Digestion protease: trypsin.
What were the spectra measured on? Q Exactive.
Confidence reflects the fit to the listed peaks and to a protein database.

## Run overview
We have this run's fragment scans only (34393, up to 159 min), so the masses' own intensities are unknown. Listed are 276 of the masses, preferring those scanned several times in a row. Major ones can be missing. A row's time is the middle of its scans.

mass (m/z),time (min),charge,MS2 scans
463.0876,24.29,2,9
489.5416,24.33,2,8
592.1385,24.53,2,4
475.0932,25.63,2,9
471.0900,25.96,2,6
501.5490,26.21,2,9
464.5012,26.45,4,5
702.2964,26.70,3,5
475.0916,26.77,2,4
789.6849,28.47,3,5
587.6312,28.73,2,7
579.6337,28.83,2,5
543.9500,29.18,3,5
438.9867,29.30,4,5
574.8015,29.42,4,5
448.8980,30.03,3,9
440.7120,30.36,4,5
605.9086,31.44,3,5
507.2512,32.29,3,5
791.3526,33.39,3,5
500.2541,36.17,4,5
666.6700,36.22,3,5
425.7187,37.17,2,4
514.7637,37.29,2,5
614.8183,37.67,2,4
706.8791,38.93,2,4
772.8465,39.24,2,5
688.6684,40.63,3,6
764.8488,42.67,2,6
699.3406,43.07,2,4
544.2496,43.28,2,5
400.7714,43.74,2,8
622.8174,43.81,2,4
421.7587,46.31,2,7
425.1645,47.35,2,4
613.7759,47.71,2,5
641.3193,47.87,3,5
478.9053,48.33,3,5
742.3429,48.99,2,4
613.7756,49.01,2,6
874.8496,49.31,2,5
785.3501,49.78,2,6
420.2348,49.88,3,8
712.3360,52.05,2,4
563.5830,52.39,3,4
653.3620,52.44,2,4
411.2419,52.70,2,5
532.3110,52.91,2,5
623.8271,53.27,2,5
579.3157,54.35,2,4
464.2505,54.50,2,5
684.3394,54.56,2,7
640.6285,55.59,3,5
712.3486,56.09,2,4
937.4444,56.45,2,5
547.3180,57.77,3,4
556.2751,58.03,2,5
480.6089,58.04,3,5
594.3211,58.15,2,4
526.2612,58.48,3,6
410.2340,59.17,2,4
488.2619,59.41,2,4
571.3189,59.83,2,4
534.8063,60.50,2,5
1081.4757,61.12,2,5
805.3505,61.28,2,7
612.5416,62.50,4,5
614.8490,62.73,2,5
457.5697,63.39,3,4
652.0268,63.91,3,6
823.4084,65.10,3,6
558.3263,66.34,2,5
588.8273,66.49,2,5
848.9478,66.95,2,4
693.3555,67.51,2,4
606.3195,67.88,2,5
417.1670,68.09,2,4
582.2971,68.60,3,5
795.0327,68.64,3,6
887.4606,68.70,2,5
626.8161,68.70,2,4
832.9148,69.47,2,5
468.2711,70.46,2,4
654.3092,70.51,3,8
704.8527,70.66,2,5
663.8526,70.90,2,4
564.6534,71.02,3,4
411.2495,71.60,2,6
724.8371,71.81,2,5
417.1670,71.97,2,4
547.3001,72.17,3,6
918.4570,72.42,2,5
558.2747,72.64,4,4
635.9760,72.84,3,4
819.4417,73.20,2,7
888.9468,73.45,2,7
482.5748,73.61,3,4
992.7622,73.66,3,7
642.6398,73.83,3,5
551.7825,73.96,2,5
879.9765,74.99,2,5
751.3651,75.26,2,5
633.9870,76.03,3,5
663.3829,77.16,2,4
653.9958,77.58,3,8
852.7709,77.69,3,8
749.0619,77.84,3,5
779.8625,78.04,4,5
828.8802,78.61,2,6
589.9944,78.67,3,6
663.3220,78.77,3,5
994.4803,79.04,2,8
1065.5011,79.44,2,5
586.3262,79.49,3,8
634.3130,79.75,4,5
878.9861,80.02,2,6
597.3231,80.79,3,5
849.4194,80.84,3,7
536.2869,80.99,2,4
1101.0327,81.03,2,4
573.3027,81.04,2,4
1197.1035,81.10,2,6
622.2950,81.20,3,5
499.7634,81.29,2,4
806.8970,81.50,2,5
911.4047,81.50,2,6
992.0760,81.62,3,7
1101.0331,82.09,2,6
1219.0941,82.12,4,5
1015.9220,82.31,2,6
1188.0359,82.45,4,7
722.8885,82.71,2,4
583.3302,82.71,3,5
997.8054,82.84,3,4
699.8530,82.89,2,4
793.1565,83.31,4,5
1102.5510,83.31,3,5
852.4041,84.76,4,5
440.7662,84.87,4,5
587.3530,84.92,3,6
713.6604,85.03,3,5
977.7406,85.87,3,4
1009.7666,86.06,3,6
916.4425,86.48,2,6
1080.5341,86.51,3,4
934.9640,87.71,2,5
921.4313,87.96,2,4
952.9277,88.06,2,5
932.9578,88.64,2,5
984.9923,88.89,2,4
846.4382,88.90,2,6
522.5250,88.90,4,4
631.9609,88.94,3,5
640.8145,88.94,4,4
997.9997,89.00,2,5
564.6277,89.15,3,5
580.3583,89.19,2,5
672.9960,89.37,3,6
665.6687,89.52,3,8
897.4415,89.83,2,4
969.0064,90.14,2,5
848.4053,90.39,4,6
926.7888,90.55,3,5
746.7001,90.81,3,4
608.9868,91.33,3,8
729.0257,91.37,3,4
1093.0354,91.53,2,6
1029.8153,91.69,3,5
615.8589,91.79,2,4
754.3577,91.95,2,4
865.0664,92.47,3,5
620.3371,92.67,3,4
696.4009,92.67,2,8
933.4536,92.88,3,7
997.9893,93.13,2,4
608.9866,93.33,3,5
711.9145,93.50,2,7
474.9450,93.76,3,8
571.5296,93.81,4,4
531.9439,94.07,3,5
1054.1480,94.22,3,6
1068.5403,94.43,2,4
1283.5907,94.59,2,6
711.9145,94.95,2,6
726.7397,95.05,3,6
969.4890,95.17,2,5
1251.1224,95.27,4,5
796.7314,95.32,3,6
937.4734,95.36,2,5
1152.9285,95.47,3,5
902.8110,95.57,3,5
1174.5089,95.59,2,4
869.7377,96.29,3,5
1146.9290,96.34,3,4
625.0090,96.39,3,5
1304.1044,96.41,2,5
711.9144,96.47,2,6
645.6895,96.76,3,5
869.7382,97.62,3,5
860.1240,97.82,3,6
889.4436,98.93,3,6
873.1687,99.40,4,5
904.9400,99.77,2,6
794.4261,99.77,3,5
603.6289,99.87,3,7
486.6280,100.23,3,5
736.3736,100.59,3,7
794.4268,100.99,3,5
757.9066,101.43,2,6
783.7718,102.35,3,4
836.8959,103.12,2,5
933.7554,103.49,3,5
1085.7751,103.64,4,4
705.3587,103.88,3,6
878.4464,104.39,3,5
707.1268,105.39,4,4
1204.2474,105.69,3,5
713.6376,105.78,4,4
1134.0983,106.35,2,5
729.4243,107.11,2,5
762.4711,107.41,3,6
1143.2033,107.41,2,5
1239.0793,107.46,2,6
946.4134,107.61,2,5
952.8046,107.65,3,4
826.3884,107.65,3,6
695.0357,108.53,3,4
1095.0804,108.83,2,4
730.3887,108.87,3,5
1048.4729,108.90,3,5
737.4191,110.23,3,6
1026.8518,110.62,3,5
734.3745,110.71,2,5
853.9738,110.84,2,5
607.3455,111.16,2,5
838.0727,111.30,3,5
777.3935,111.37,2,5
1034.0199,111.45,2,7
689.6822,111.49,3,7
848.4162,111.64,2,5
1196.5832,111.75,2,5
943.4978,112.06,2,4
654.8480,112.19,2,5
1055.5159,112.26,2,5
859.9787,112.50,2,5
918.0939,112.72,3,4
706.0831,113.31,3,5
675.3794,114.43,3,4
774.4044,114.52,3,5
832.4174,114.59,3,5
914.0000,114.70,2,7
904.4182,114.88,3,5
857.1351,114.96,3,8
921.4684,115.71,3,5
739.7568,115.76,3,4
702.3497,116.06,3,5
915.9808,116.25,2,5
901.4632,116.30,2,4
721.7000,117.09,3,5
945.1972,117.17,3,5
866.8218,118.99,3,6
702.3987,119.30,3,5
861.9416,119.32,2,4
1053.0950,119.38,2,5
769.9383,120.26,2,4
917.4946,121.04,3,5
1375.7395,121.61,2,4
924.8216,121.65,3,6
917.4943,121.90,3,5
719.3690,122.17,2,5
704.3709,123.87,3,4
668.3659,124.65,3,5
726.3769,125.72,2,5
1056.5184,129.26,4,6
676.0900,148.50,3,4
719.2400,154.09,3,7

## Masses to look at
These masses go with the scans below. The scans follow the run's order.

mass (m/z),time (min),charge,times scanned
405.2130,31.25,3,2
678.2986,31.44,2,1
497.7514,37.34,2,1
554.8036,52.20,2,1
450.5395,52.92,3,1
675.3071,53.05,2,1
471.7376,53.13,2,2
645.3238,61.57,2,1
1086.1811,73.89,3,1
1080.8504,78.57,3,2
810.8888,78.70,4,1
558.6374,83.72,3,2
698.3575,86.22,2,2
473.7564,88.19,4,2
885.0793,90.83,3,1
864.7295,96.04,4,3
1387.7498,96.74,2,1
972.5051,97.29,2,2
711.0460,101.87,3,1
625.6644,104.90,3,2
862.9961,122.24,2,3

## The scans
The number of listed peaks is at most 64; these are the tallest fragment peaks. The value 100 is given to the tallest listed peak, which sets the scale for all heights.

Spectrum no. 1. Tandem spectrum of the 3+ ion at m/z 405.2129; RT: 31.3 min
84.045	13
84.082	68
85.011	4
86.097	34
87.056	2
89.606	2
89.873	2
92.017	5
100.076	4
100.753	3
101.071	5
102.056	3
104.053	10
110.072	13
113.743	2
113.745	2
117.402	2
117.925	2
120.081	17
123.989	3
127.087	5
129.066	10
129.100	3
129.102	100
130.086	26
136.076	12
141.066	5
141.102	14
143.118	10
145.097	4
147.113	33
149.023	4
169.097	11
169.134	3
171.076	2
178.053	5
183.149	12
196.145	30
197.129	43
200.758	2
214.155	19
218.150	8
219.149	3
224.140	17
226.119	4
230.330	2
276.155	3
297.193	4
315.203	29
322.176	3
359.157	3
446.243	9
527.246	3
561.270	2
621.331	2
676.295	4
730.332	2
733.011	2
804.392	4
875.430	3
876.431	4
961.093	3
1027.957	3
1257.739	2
ID: QLPAKDDMPAK
Confidence: 99%
Other contenders: n/a
Marked peaks:
- 129.102: y1-H2O
- 84.082: K-NH3 immonium
- 86.097: L/I immonium
- 147.113: y1
- 315.203: y3
- 130.086: y1-NH3
- 214.155: a2
- 224.140: b2-H2O
- 84.045: Q-NH3 immonium
- 104.053: M immonium
- 446.243: y4
- 218.150: y2
- 101.071: a1
- 676.295: y6
- 804.392: y7
- 297.193: y3-H2O
- 876.431: y8 iso1
- 875.430: y8
- 527.246: int PAKDD
- 322.176: b3-NH3
- 359.157: int KDD
- 561.270: y5

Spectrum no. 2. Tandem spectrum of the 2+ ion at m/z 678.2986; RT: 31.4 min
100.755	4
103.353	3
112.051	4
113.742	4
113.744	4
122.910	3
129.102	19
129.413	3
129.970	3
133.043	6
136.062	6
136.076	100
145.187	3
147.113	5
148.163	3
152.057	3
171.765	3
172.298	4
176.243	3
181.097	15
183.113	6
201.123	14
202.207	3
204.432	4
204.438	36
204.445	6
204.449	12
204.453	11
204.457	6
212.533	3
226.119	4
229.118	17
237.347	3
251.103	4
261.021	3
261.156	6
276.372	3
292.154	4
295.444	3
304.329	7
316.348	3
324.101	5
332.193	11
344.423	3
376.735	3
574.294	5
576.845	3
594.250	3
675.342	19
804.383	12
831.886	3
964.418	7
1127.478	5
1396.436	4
ID: LDYC[Carbamidomethyl]ETQNANK
Confidence: 99%
Other contenders: n/a
Marked peaks:
- 136.076: Y immonium
- 129.102: y1-H2O
- 675.342: y6
- 229.118: b2
- 201.123: a2
- 804.383: y7
- 332.193: y3
- 964.418: y8
- 133.043: C(cam) immonium
- 261.156: y2
- 574.294: y5
- 1127.478: y9
- 147.113: y1
- 324.101: int YC[Carbamidomethyl]

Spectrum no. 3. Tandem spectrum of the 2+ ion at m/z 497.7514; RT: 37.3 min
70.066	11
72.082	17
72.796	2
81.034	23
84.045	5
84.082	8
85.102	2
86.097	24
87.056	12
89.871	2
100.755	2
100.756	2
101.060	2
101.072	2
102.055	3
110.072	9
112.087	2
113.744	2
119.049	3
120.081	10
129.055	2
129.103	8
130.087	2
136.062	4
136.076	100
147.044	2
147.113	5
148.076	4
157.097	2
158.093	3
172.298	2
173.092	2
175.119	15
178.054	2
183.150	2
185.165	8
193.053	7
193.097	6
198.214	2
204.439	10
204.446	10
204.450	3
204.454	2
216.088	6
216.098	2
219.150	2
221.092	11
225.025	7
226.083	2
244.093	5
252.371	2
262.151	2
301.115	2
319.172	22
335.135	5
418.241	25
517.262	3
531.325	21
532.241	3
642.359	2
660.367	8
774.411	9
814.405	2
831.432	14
ID: YGNELVGSR
Confidence: 99%
Other contenders: n/a
Marked peaks:
- 136.076: Y immonium
- 418.241: y4
- 86.097: L/I immonium
- 319.172: y3
- 531.325: y5
- 72.082: V immonium
- 175.119: y1
- 831.432: y8
- 87.056: N immonium
- 221.092: b2
- 774.411: y7
- 660.367: y6
- 129.103: int VG-CO
- 193.097: a2
- 84.045: E-H2O immonium
- 244.093: int NE
- 335.135: b3
- 102.055: E immonium
- 158.093: y1-NH3
- 301.115: int GNE
- 216.098: int NE-CO
- 814.405: y8-NH3
- 262.151: y2
- 642.359: y6-H2O
- 226.083: int NE-H2O
- 112.087: R-NH3 immonium
- 157.097: int VG

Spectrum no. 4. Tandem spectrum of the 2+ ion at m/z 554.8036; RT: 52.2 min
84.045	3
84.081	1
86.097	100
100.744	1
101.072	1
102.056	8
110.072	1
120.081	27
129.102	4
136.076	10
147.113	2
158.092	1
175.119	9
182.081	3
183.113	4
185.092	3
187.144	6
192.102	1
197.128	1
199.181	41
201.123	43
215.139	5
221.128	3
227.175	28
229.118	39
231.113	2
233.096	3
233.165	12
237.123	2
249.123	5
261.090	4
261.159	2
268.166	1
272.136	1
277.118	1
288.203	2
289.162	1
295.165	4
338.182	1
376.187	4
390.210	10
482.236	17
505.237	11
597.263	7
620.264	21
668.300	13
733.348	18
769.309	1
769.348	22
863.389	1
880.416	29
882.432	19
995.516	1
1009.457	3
ID: ILITADGSYR
Confidence: 99%
Other contenders: n/a
Marked peaks:
- 86.097: L/I immonium
- 199.181: a2
- 227.175: b2
- 769.348: y7
- 882.432: y8
- 482.236: y4
- 668.300: y6
- 136.076: Y immonium
- 175.119: y1
- 597.263: y5
- 187.144: int IT-CO
- 215.139: int IT
- 158.092: y1-NH3
- 197.128: int IT-H2O
- 995.516: y9
- 338.182: y2
Apparently also in the isolation window: VEFLDDTNR, 2+, precursor 554.77. Ions: b2 229.118, y2 289.162, b3 376.187, y3 390.210, y4 505.237, y5 620.264, y6 733.348, y7 880.416, y8 1009.457

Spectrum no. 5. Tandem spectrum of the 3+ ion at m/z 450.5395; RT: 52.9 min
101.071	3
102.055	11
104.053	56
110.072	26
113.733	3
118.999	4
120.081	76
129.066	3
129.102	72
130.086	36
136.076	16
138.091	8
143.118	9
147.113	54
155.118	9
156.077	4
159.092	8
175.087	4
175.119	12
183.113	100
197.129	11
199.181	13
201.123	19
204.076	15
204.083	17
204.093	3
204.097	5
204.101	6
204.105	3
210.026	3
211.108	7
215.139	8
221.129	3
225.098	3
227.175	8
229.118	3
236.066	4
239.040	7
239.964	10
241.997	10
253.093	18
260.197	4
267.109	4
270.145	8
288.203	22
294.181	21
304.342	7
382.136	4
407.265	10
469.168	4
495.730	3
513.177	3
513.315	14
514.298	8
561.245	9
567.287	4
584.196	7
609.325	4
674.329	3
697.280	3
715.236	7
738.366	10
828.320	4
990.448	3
ID: EVMDHESDLFK
Confidence: 99%
Other contenders: n/a
Marked peaks:
- 120.081: F immonium
- 129.102: y1-H2O
- 104.053: M immonium
- 147.113: y1
- 130.086: y1-NH3
- 110.072: H immonium
- 294.181: y2
- 201.123: a2
- 253.093: int DH
- 102.055: a1
- 738.366: y6
- 407.265: y3
- 561.245: y9++
- 211.108: b2-H2O
- 828.320: b7
- 267.109: int HE
- 382.136: int DHE
- 469.168: int DHES
- 609.325: y5
- 495.730: y8++
- 990.448: y8
- 225.098: int DH-CO
- 513.177: int MDHE
- 229.118: b2

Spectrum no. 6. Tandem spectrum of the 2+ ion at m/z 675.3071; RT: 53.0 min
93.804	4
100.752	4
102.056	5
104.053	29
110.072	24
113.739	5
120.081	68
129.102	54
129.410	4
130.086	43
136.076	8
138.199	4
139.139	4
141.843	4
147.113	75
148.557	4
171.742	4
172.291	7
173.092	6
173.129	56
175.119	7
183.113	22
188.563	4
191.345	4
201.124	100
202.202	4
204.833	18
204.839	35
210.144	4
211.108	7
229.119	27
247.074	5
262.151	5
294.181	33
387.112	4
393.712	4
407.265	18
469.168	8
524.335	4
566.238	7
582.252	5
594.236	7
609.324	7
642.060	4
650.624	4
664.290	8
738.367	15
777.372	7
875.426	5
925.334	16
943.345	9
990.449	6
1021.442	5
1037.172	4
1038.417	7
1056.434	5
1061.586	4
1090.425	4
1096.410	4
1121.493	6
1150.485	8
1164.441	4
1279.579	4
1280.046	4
The same neutral mass as scan 5, in a different charge state and at about the same time. Recurring here: that scan's b2, y1, y2, y3, y5, y6 and y8.
ID: EVMDHESDLFK
Confidence: 99%
Other contenders: n/a
Marked peaks:
- 201.124: a2
- 147.113: y1
- 120.081: F immonium
- 129.102: y1-H2O
- 130.086: y1-NH3
- 294.181: y2
- 104.053: M immonium
- 229.119: b2
- 110.072: H immonium
- 407.265: y3
- 925.334: b8-H2O
- 738.367: y6
- 943.345: b8
- 469.168: int DHES
- 1038.417: b9-H2O
- 594.236: b5-H2O
- 609.324: y5
- 211.108: b2-H2O
- 990.449: y8
- 1121.493: y9
- 875.426: y7
- 1056.434: b9
- 102.056: a1
- 247.074: int MD
Apparently also in the isolation window: SIEDELDASESR, 2+, precursor 675.81. Ions: y1 175.119, y2 262.151, y6 664.290, y7 777.372, y9 1021.442, y10 1150.485

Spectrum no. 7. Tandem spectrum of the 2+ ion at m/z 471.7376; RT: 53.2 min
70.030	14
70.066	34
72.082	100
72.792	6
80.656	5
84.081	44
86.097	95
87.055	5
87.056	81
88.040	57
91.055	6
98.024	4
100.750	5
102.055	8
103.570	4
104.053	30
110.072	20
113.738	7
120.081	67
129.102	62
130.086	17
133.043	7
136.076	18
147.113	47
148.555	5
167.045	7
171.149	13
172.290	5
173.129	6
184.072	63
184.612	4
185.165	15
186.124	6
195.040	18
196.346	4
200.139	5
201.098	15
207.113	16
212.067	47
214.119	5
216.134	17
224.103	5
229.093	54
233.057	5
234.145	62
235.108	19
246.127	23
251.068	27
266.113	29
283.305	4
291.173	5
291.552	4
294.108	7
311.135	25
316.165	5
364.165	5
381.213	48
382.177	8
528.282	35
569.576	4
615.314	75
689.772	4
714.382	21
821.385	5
ID: NNVSFFSK
Confidence: 99%
Other contenders: n/a
Marked peaks:
- 72.082: V immonium
- 87.056: a1
- 615.314: y5
- 120.081: F immonium
- 129.102: y1-H2O
- 234.145: y2
- 229.093: b2
- 381.213: y3
- 212.067: b2-NH3
- 147.113: y1
- 84.081: K-NH3 immonium
- 528.282: y4
- 311.135: b3-NH3
- 714.382: y6
- 235.108: int SF
- 130.086: y1-NH3
- 216.134: y2-H2O
- 207.113: int SF-CO
- 201.098: a2
- 382.177: int SFF
- 186.124: int NV-CO
- 214.119: int NV
- 364.165: int SFF-H2O

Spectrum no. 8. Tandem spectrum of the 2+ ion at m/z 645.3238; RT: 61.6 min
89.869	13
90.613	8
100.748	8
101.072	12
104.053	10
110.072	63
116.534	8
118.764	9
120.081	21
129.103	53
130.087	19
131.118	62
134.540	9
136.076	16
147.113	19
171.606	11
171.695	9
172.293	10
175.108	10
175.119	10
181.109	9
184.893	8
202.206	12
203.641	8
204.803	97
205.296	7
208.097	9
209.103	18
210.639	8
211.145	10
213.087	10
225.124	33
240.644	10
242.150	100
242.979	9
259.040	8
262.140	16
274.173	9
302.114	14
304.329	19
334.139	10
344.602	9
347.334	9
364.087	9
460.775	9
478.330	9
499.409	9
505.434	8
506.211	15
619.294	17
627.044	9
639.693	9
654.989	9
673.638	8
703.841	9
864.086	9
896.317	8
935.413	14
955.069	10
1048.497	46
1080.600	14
ID: LQIGC[Carbamidomethyl]VIEDDK
Confidence: 95%
Other contenders: n/a
Marked peaks:
- 242.150: b2
- 129.103: y1-H2O
- 1048.497: y9
- 225.124: b2-NH3
- 147.113: y1
- 130.087: y1-NH3
- 619.294: y5
- 262.140: y2
- 506.211: y4
- 935.413: y8
- 101.072: Q immonium

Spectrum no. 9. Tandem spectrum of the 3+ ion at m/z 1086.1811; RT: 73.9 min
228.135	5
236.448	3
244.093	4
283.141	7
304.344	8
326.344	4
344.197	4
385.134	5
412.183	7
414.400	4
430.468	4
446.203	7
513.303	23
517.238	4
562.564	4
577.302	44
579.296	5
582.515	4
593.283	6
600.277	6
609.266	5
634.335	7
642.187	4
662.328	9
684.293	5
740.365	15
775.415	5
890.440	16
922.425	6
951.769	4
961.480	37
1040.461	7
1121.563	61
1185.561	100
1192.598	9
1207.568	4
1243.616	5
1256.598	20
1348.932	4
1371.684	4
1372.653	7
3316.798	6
ID: FTIYHIDAPGQESNAENLAPGYQYPSM[Oxidation]VK
Confidence: 90%
Other contenders: n/a
Marked peaks:
- 1185.561: y10
- 1121.563: y10-CH4SO
- 577.302: y5
- 961.480: b8
- 513.303: y5-CH4SO
- 1256.598: y11
- 890.440: b7
- 740.365: y6
- 662.328: b5
- 1192.598: y11-CH4SO
- 283.141: int PGQ
- 1372.653: b12
- 446.203: int PGYQ
- 412.183: int PGQE
- 634.335: a5
- 593.283: y10++
- 1243.616: b11
- 775.415: b6
- 609.266: int PGYQY
- 228.135: int NL
- 344.197: b3-H2O
- 244.093: int EN

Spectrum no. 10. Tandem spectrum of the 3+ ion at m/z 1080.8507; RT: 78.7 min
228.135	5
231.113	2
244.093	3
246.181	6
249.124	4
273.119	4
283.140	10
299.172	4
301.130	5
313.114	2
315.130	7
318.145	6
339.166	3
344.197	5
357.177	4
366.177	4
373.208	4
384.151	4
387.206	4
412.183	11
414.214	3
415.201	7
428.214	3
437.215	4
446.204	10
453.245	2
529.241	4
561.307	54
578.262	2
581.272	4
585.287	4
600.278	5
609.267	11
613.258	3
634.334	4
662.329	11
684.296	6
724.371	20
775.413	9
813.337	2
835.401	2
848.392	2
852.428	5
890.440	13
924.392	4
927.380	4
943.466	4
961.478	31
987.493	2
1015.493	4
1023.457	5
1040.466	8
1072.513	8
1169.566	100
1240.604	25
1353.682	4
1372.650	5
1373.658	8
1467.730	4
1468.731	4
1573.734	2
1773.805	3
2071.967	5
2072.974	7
Relative to scan 9, this peptide measures about 15.99 Da lighter. Recurring here: that scan's b5, b6, b7, b8 and b12. Moved by the same mass, divided by the ion's charge: that scan's y5 to 561.307, y6 to 724.371, y10 to 1169.566, y10++ to 585.287, y11 to 1240.604.
ID: FTIYHIDAPGQESNAENLAPGYQYPSMVK
Confidence: 99%
Other contenders: n/a
Marked peaks:
- 1169.566: y10
- 561.307: y5
- 961.478: b8
- 1240.604: y11
- 724.371: y6
- 890.440: b7
- 662.329: b5
- 609.267: int PGYQY
- 412.183: int PGQE
- 283.140: int PGQ
- 446.204: int PGYQ
- 775.413: b6
- 1072.513: y9
- 1373.658: b12 iso1
- 2072.974: b19 iso1
- 315.130: int GQE
- 415.201: int PSMV
- 246.181: y2
- 318.145: int PGY
- 1372.650: b12
- 228.135: int NL
- 301.130: int YH
- 852.428: y7
- 344.197: b3-H2O
- 2071.967: b19
- 529.241: int YHID
- 1015.493: y8
- 943.466: b8-H2O
- 249.124: b2
- 299.172: int NLA
- 366.177: int HID
- 1353.682: y12
- 585.287: y10++
- 1468.731: y13 iso1
- 634.334: a5
- 357.177: int ENL
- 273.119: int SNA
- 1467.730: y13
- 437.215: int HIDA
- 428.214: int AENL
- 414.214: int IYH
- 1773.805: b16
- 339.166: int ENL-H2O
- 613.258: int PGQESN
- 244.093: int EN
- 1573.734: b14
- 231.113: b2-H2O
- 835.401: y7-NH3

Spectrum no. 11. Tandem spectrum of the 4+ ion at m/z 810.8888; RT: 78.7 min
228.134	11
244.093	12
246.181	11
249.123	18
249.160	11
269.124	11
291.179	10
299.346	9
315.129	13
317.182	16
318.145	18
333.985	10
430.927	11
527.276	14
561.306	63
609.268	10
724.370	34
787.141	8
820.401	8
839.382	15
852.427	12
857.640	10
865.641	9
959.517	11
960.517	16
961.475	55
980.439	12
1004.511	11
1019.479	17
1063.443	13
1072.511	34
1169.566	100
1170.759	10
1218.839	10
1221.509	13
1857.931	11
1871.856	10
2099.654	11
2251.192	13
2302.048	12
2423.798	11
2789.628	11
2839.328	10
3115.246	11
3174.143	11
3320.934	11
The same neutral mass as scan 10, at another charge and at about the same time. Shared peaks include scan 10's b2, b8, y2, y5, y6, y7, y9 and y10.
ID: FTIYHIDAPGQESNAENLAPGYQYPSMVK
Confidence: 90%
Other contenders: n/a
Marked peaks:
- 1169.566: y10
- 561.306: y5
- 961.475: b8
- 724.370: y6
- 1072.511: y9
- 249.123: b2
- 318.145: int PGY
- 315.129: int GQE
- 244.093: int EN
- 852.427: y7
- 228.134: int NL
- 246.181: y2
- 609.268: int PGYQY

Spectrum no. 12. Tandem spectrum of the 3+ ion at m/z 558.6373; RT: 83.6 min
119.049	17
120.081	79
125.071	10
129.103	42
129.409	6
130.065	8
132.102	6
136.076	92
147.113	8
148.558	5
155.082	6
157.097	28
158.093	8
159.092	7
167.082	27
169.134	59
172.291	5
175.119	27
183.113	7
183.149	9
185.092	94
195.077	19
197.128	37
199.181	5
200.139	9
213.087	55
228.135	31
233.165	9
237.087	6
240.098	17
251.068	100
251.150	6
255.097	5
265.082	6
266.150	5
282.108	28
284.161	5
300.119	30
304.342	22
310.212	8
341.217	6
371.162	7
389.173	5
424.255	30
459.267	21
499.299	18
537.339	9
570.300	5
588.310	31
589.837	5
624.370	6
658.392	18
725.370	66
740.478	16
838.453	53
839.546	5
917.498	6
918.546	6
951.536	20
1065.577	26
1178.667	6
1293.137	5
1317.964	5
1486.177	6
ID: DPSPVLNILHEVNAR
Confidence: 99%
Other contenders: n/a
Marked peaks:
- 185.092: a2
- 725.370: y6
- 213.087: b2
- 838.453: y7
- 588.310: y5
- 300.119: b3
- 424.255: int PVLN
- 282.108: b3-H2O
- 175.119: y1
- 1065.577: y9
- 459.267: y4
- 951.536: y8
- 195.077: b2-H2O
- 537.339: int PVLNI
- 310.212: int PVL
- 158.093: y1-NH3
- 341.217: int LNI
- 1178.667: y10
- 266.150: int SPV-H2O
- 284.161: int SPV
- 589.837: y10++
- 570.300: y5-H2O

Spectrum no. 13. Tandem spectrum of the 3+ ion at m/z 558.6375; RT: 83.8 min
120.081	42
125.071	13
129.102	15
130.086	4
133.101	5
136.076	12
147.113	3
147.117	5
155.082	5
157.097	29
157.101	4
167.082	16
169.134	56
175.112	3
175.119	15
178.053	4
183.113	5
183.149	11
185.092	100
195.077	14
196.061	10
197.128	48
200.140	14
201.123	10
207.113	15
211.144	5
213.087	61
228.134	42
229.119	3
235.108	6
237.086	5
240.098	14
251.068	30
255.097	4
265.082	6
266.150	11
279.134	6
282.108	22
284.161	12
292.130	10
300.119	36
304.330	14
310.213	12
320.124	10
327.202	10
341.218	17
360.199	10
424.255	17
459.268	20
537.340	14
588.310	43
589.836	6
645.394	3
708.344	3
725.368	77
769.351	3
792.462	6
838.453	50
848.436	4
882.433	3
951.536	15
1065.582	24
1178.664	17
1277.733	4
The same precursor as scan 12 and at about the same time. Shared peaks include that scan's y4, y5, y6, y7, y8, y9, y10 and y10++.
ID: DPSPVLNILHEVNAR
Confidence: 99%
Other contenders: n/a
Marked peaks:
- 185.092: a2
- 725.368: y6
- 213.087: b2
- 169.134: int PV-CO
- 838.453: y7
- 197.128: int PV
- 588.310: y5
- 228.134: int LN
- 300.119: b3
- 1065.582: y9
- 282.108: b3-H2O
- 459.268: y4
- 1178.664: y10
- 424.255: int PVLN
- 341.218: int LNI
- 951.536: y8
- 175.119: y1
- 537.340: int PVLNI
- 195.077: b2-H2O
- 200.140: int LN-CO
- 284.161: int SPV
- 310.213: int PVL
- 266.150: int SPV-H2O
- 201.123: int EV-CO
- 327.202: int VLN
- 360.199: y3
- 589.836: y10++
- 1277.733: y11
- 229.119: int EV
- 708.344: y6-NH3

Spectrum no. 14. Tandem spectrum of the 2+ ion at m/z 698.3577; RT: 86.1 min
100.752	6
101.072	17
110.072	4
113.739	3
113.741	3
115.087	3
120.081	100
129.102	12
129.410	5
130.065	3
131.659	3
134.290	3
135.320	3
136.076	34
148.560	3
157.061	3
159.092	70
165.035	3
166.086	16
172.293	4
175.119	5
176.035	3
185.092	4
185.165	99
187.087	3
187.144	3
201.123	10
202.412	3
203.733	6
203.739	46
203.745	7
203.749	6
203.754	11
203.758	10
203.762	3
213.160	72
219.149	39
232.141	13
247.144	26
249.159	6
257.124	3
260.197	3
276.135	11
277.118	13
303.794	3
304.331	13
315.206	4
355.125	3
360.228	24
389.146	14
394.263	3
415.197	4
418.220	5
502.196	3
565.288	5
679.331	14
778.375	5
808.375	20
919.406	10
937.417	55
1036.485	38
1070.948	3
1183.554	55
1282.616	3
ID: IVFVEENFWGR
Confidence: 99%
Other contenders: n/a
Marked peaks:
- 120.081: F immonium
- 185.165: a2
- 213.160: b2
- 159.092: W immonium
- 937.417: y7
- 1183.554: y9
- 219.149: int VF-CO
- 1036.485: y8
- 247.144: int VF
- 360.228: b3
- 808.375: y6
- 679.331: y5
- 232.141: y2
- 919.406: y7-H2O
- 175.119: y1
- 418.220: y3
- 565.288: y4
- 1282.616: y10

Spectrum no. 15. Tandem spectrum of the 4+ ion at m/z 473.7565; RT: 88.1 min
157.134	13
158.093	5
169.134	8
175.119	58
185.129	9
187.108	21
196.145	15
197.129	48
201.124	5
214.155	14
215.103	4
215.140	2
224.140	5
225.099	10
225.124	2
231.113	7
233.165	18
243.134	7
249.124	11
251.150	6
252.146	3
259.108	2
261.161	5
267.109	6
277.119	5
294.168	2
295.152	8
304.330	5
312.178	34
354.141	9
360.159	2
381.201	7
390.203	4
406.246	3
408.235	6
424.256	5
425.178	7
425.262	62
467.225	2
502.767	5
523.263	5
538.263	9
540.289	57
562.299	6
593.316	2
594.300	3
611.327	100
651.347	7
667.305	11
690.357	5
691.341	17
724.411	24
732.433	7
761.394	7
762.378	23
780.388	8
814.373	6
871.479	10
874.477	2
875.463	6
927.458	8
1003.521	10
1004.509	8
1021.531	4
ID: QILSHEALEFLADLHR
Confidence: 99%
Other contenders: n/a
Marked peaks:
- 611.327: y5
- 425.262: y3
- 175.119: y1
- 540.289: y4
- 312.178: y2
- 724.411: y6
- 762.378: b7-NH3
- 233.165: int FL-CO
- 691.341: b6-NH3
- 214.155: a2
- 157.134: int AL-CO
- 249.124: int EF-CO
- 225.099: int SH
- 1003.521: b9-H2O
- 871.479: y7
- 185.129: int AL
- 354.141: int SHE
- 295.152: y2-NH3
- 1004.509: b9-NH3
- 381.201: b7-H2O++
- 243.134: int LE
- 425.178: int SHEA
- 761.394: b7-H2O
- 251.150: int LH
- 267.109: int HE
- 408.235: y3-NH3
- 875.463: b8-NH3
- 562.299: b5-NH3
- 424.256: b4-H2O
- 158.093: y1-NH3
- 201.124: int LS
- 261.161: int FL
- 277.119: int EF
- 224.140: b2-H2O
- 523.263: y4-NH3
- 690.357: b6-H2O
- 1021.531: b9
- 390.203: b7++
- 594.300: y5-NH3
- 215.140: int LE-CO
- 225.124: b2-NH3
- 294.168: y2-H2O
- 874.477: b8-H2O
- 467.225: int LSHE
- 593.316: y5-H2O
- 259.108: int EF-H2O

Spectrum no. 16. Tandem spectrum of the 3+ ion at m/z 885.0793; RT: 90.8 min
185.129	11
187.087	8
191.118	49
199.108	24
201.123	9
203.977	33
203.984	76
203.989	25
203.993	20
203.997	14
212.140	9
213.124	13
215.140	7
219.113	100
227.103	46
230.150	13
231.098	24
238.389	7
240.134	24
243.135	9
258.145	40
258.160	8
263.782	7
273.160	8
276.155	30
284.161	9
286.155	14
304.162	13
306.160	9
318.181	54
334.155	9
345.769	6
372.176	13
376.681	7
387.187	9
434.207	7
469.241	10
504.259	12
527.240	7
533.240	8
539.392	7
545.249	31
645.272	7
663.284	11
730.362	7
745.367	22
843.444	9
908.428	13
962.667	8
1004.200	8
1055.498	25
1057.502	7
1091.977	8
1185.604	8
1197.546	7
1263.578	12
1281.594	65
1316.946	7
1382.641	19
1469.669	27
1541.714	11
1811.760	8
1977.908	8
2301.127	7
ID: FAVWFGGSM[Oxidation]LASTPEFYTVC[Carbamidomethyl]HTK with an M+1 precursor
Confidence: 90%
Other contenders: n/a
Marked peaks:
- 219.113: b2
- 1281.594: y10
- 318.181: b3
- 191.118: a2
- 545.249: y4
- 1469.669: y12
- 1055.498: y8
- 745.367: y6
- 1382.641: y11
- 230.150: y2-H2O
- 908.428: y7
- 504.259: b4
- 1263.578: y10-H2O
- 527.240: y4-H2O

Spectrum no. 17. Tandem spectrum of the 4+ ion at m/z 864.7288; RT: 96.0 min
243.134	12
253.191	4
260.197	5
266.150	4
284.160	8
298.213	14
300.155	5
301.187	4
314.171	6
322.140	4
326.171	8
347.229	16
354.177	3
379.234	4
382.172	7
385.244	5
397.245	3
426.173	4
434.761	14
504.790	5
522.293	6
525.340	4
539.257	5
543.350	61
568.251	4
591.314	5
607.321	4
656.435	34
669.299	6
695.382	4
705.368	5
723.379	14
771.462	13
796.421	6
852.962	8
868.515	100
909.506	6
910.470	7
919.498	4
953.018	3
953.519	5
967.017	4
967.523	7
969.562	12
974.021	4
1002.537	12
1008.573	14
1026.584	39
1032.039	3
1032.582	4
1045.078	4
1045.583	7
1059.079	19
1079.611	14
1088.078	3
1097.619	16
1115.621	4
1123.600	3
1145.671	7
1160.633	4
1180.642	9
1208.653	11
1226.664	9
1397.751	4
ID: no confident match

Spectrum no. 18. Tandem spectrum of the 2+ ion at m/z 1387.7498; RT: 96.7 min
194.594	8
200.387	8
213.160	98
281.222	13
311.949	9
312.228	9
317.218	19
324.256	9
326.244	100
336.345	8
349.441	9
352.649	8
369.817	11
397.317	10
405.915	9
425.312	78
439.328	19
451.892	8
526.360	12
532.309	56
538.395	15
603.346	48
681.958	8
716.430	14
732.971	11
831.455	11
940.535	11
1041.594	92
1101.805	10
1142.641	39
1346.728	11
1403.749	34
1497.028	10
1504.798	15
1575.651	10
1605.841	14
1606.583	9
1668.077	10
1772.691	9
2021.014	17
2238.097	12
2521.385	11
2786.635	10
ID: VLIVITDGEQTTTGGFTPLDIASQGIK
Confidence: 99%
Other contenders: n/a
Marked peaks:
- 326.244: b3
- 213.160: b2
- 1041.594: y10
- 425.312: b4
- 532.309: y5
- 603.346: y6
- 1142.641: y11
- 1403.749: y14
- 317.218: y3
- 439.328: int LIVI
- 2021.014: y20
- 538.395: b5
- 1504.798: y15
- 716.430: y7
- 1605.841: y16
- 1346.728: y13
- 831.455: y8
- 940.535: b9
- 397.317: a4

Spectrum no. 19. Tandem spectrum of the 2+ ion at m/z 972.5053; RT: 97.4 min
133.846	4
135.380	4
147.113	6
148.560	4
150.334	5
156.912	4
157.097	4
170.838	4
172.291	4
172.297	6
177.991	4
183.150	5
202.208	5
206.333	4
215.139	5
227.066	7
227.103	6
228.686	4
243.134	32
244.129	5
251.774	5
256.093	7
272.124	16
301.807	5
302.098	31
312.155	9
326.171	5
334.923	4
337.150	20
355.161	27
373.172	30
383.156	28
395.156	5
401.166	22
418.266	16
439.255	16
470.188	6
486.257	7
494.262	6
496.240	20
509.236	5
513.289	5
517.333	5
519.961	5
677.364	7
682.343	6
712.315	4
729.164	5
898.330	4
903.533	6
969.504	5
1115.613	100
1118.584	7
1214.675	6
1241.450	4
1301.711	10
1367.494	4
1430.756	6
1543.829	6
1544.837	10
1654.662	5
ID: EDGVLESVPDILC[Carbamidomethyl]VSAIK
Confidence: 99%
Other contenders: n/a
Marked peaks:
- 1115.613: y10
- 243.134: int LE
- 302.098: b3
- 373.172: a4
- 383.156: b4-H2O
- 401.166: b4
- 496.240: b5-H2O
- 439.255: int PDIL
- 272.124: int DGV
- 418.266: y4
- 1301.711: y12
- 1544.837: y14 iso1
- 312.155: int VPD
- 227.066: b2-H2O
- 677.364: y6
- 147.113: y1
- 903.533: y8
- 1543.829: y14
- 1214.675: y11
- 1430.756: y13
- 517.333: y5
- 215.139: int LE-CO
- 326.171: int PDI
- 712.315: b7-H2O
- 157.097: int GV

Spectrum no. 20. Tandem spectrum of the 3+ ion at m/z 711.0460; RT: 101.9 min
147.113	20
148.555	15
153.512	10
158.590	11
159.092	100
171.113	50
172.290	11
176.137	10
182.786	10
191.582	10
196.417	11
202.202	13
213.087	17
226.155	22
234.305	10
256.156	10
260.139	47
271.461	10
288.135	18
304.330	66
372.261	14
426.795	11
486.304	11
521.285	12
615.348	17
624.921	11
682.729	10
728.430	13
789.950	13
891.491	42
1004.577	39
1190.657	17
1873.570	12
ID: GITWGPDTLWIYLENPKK
Confidence: 99%
Other contenders: n/a
Marked peaks:
- 159.092: W immonium
- 171.113: b2
- 260.139: int TW-CO
- 891.491: y7
- 1004.577: y8
- 226.155: int PK
- 147.113: y1
- 288.135: int TW
- 213.087: int PD
- 1190.657: y9
- 615.348: y5
- 372.261: y3
- 728.430: y6
- 486.304: y4

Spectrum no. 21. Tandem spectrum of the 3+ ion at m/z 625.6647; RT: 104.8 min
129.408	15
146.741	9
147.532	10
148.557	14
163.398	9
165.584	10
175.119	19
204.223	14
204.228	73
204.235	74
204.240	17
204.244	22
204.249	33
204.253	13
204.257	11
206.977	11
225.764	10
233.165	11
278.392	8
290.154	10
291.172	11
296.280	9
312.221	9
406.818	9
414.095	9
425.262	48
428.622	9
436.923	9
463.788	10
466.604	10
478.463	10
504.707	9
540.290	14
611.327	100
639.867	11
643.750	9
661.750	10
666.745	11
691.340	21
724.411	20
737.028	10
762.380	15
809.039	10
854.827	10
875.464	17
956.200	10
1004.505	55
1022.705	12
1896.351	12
Against scan 15, this peptide measures about 17.02 Da lighter. The peaks in common include scan 15's y1, y3, y4, y5 and y6. Shifted by that mass: that scan's b9 to 1004.505.
ID: [Gln->pyro-Glu]-QILSHEALEFLADLHR
Confidence: 99%
Other contenders: n/a
Marked peaks:
- 611.327: y5
- 1004.505: b9
- 425.262: y3
- 691.340: b6
- 724.411: y6
- 175.119: y1
- 875.464: b8
- 762.380: b7
- 540.290: y4

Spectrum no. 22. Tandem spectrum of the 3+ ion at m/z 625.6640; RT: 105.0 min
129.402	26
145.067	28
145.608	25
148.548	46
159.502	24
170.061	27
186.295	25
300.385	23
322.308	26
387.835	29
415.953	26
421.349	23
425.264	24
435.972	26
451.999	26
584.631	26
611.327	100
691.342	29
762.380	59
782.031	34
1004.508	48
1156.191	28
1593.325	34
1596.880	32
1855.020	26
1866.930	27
Same precursor as scan 21 and at about the same time. Shared peaks include scan 21's b6, b7, b9, y3 and y5.
ID: [Gln->pyro-Glu]-QILSHEALEFLADLHR
Confidence: 90%
Other contenders: n/a
Marked peaks:
- 611.327: y5
- 762.380: b7
- 1004.508: b9
- 691.342: b6
- 425.264: y3

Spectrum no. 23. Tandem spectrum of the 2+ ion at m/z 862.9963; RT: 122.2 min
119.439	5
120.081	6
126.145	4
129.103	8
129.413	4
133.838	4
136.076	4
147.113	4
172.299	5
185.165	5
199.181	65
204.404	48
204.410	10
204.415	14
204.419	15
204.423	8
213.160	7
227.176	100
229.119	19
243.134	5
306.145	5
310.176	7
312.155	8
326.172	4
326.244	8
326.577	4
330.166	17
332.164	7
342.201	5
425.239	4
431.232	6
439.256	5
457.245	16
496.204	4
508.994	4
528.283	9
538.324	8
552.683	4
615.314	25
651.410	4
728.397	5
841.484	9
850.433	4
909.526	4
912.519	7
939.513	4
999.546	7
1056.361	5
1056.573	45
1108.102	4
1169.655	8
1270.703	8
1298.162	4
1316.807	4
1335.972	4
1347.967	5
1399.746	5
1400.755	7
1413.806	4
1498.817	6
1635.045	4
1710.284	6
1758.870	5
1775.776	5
ID: LLVETVGSALITAFYK
Confidence: 99%
Other contenders: n/a
Marked peaks:
- 227.176: b2
- 199.181: a2
- 330.166: int VET
- 457.245: y3
- 528.283: y4
- 1270.703: y12
- 312.155: int VET-H2O
- 326.244: b3
- 1169.655: y11
- 129.103: y1-H2O
- 538.324: b5-H2O
- 310.176: y2
- 1400.755: y13 iso1
- 120.081: F immonium
- 1498.817: y14
- 1399.746: y13
- 342.201: int LVE
- 136.076: Y immonium
- 147.113: y1

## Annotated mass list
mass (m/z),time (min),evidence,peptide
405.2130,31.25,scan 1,QLPAKDDMPAK
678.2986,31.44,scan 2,LDYC[Carbamidomethyl]ETQNANK
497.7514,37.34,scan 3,YGNELVGSR
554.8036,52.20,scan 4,ILITADGSYR
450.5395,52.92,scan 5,EVMDHESDLFK
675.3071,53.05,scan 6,EVMDHESDLFK
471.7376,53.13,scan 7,NNVSFFSK
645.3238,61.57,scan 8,LQIGC[Carbamidomethyl]VIEDDK
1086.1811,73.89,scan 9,FTIYHIDAPGQESNAENLAPGYQYPSM[Oxidation]VK
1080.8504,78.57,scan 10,FTIYHIDAPGQESNAENLAPGYQYPSMVK
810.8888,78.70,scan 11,FTIYHIDAPGQESNAENLAPGYQYPSMVK
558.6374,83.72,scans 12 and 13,DPSPVLNILHEVNAR
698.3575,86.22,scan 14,IVFVEENFWGR
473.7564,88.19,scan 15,QILSHEALEFLADLHR
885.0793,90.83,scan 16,FAVWFGGSM[Oxidation]LASTPEFYTVC[Carbamidomethyl]HTK with an M+1 precursor
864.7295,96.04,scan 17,unknown
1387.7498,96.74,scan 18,VLIVITDGEQTTTGGFTPLDIASQGIK
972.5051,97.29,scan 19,EDGVLESVPDILC[Carbamidomethyl]VSAIK
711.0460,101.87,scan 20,GITWGPDTLWIYLENPKK
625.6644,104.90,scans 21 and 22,[Gln->pyro-Glu]-QILSHEALEFLADLHR
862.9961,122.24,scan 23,LLVETVGSALITAFYK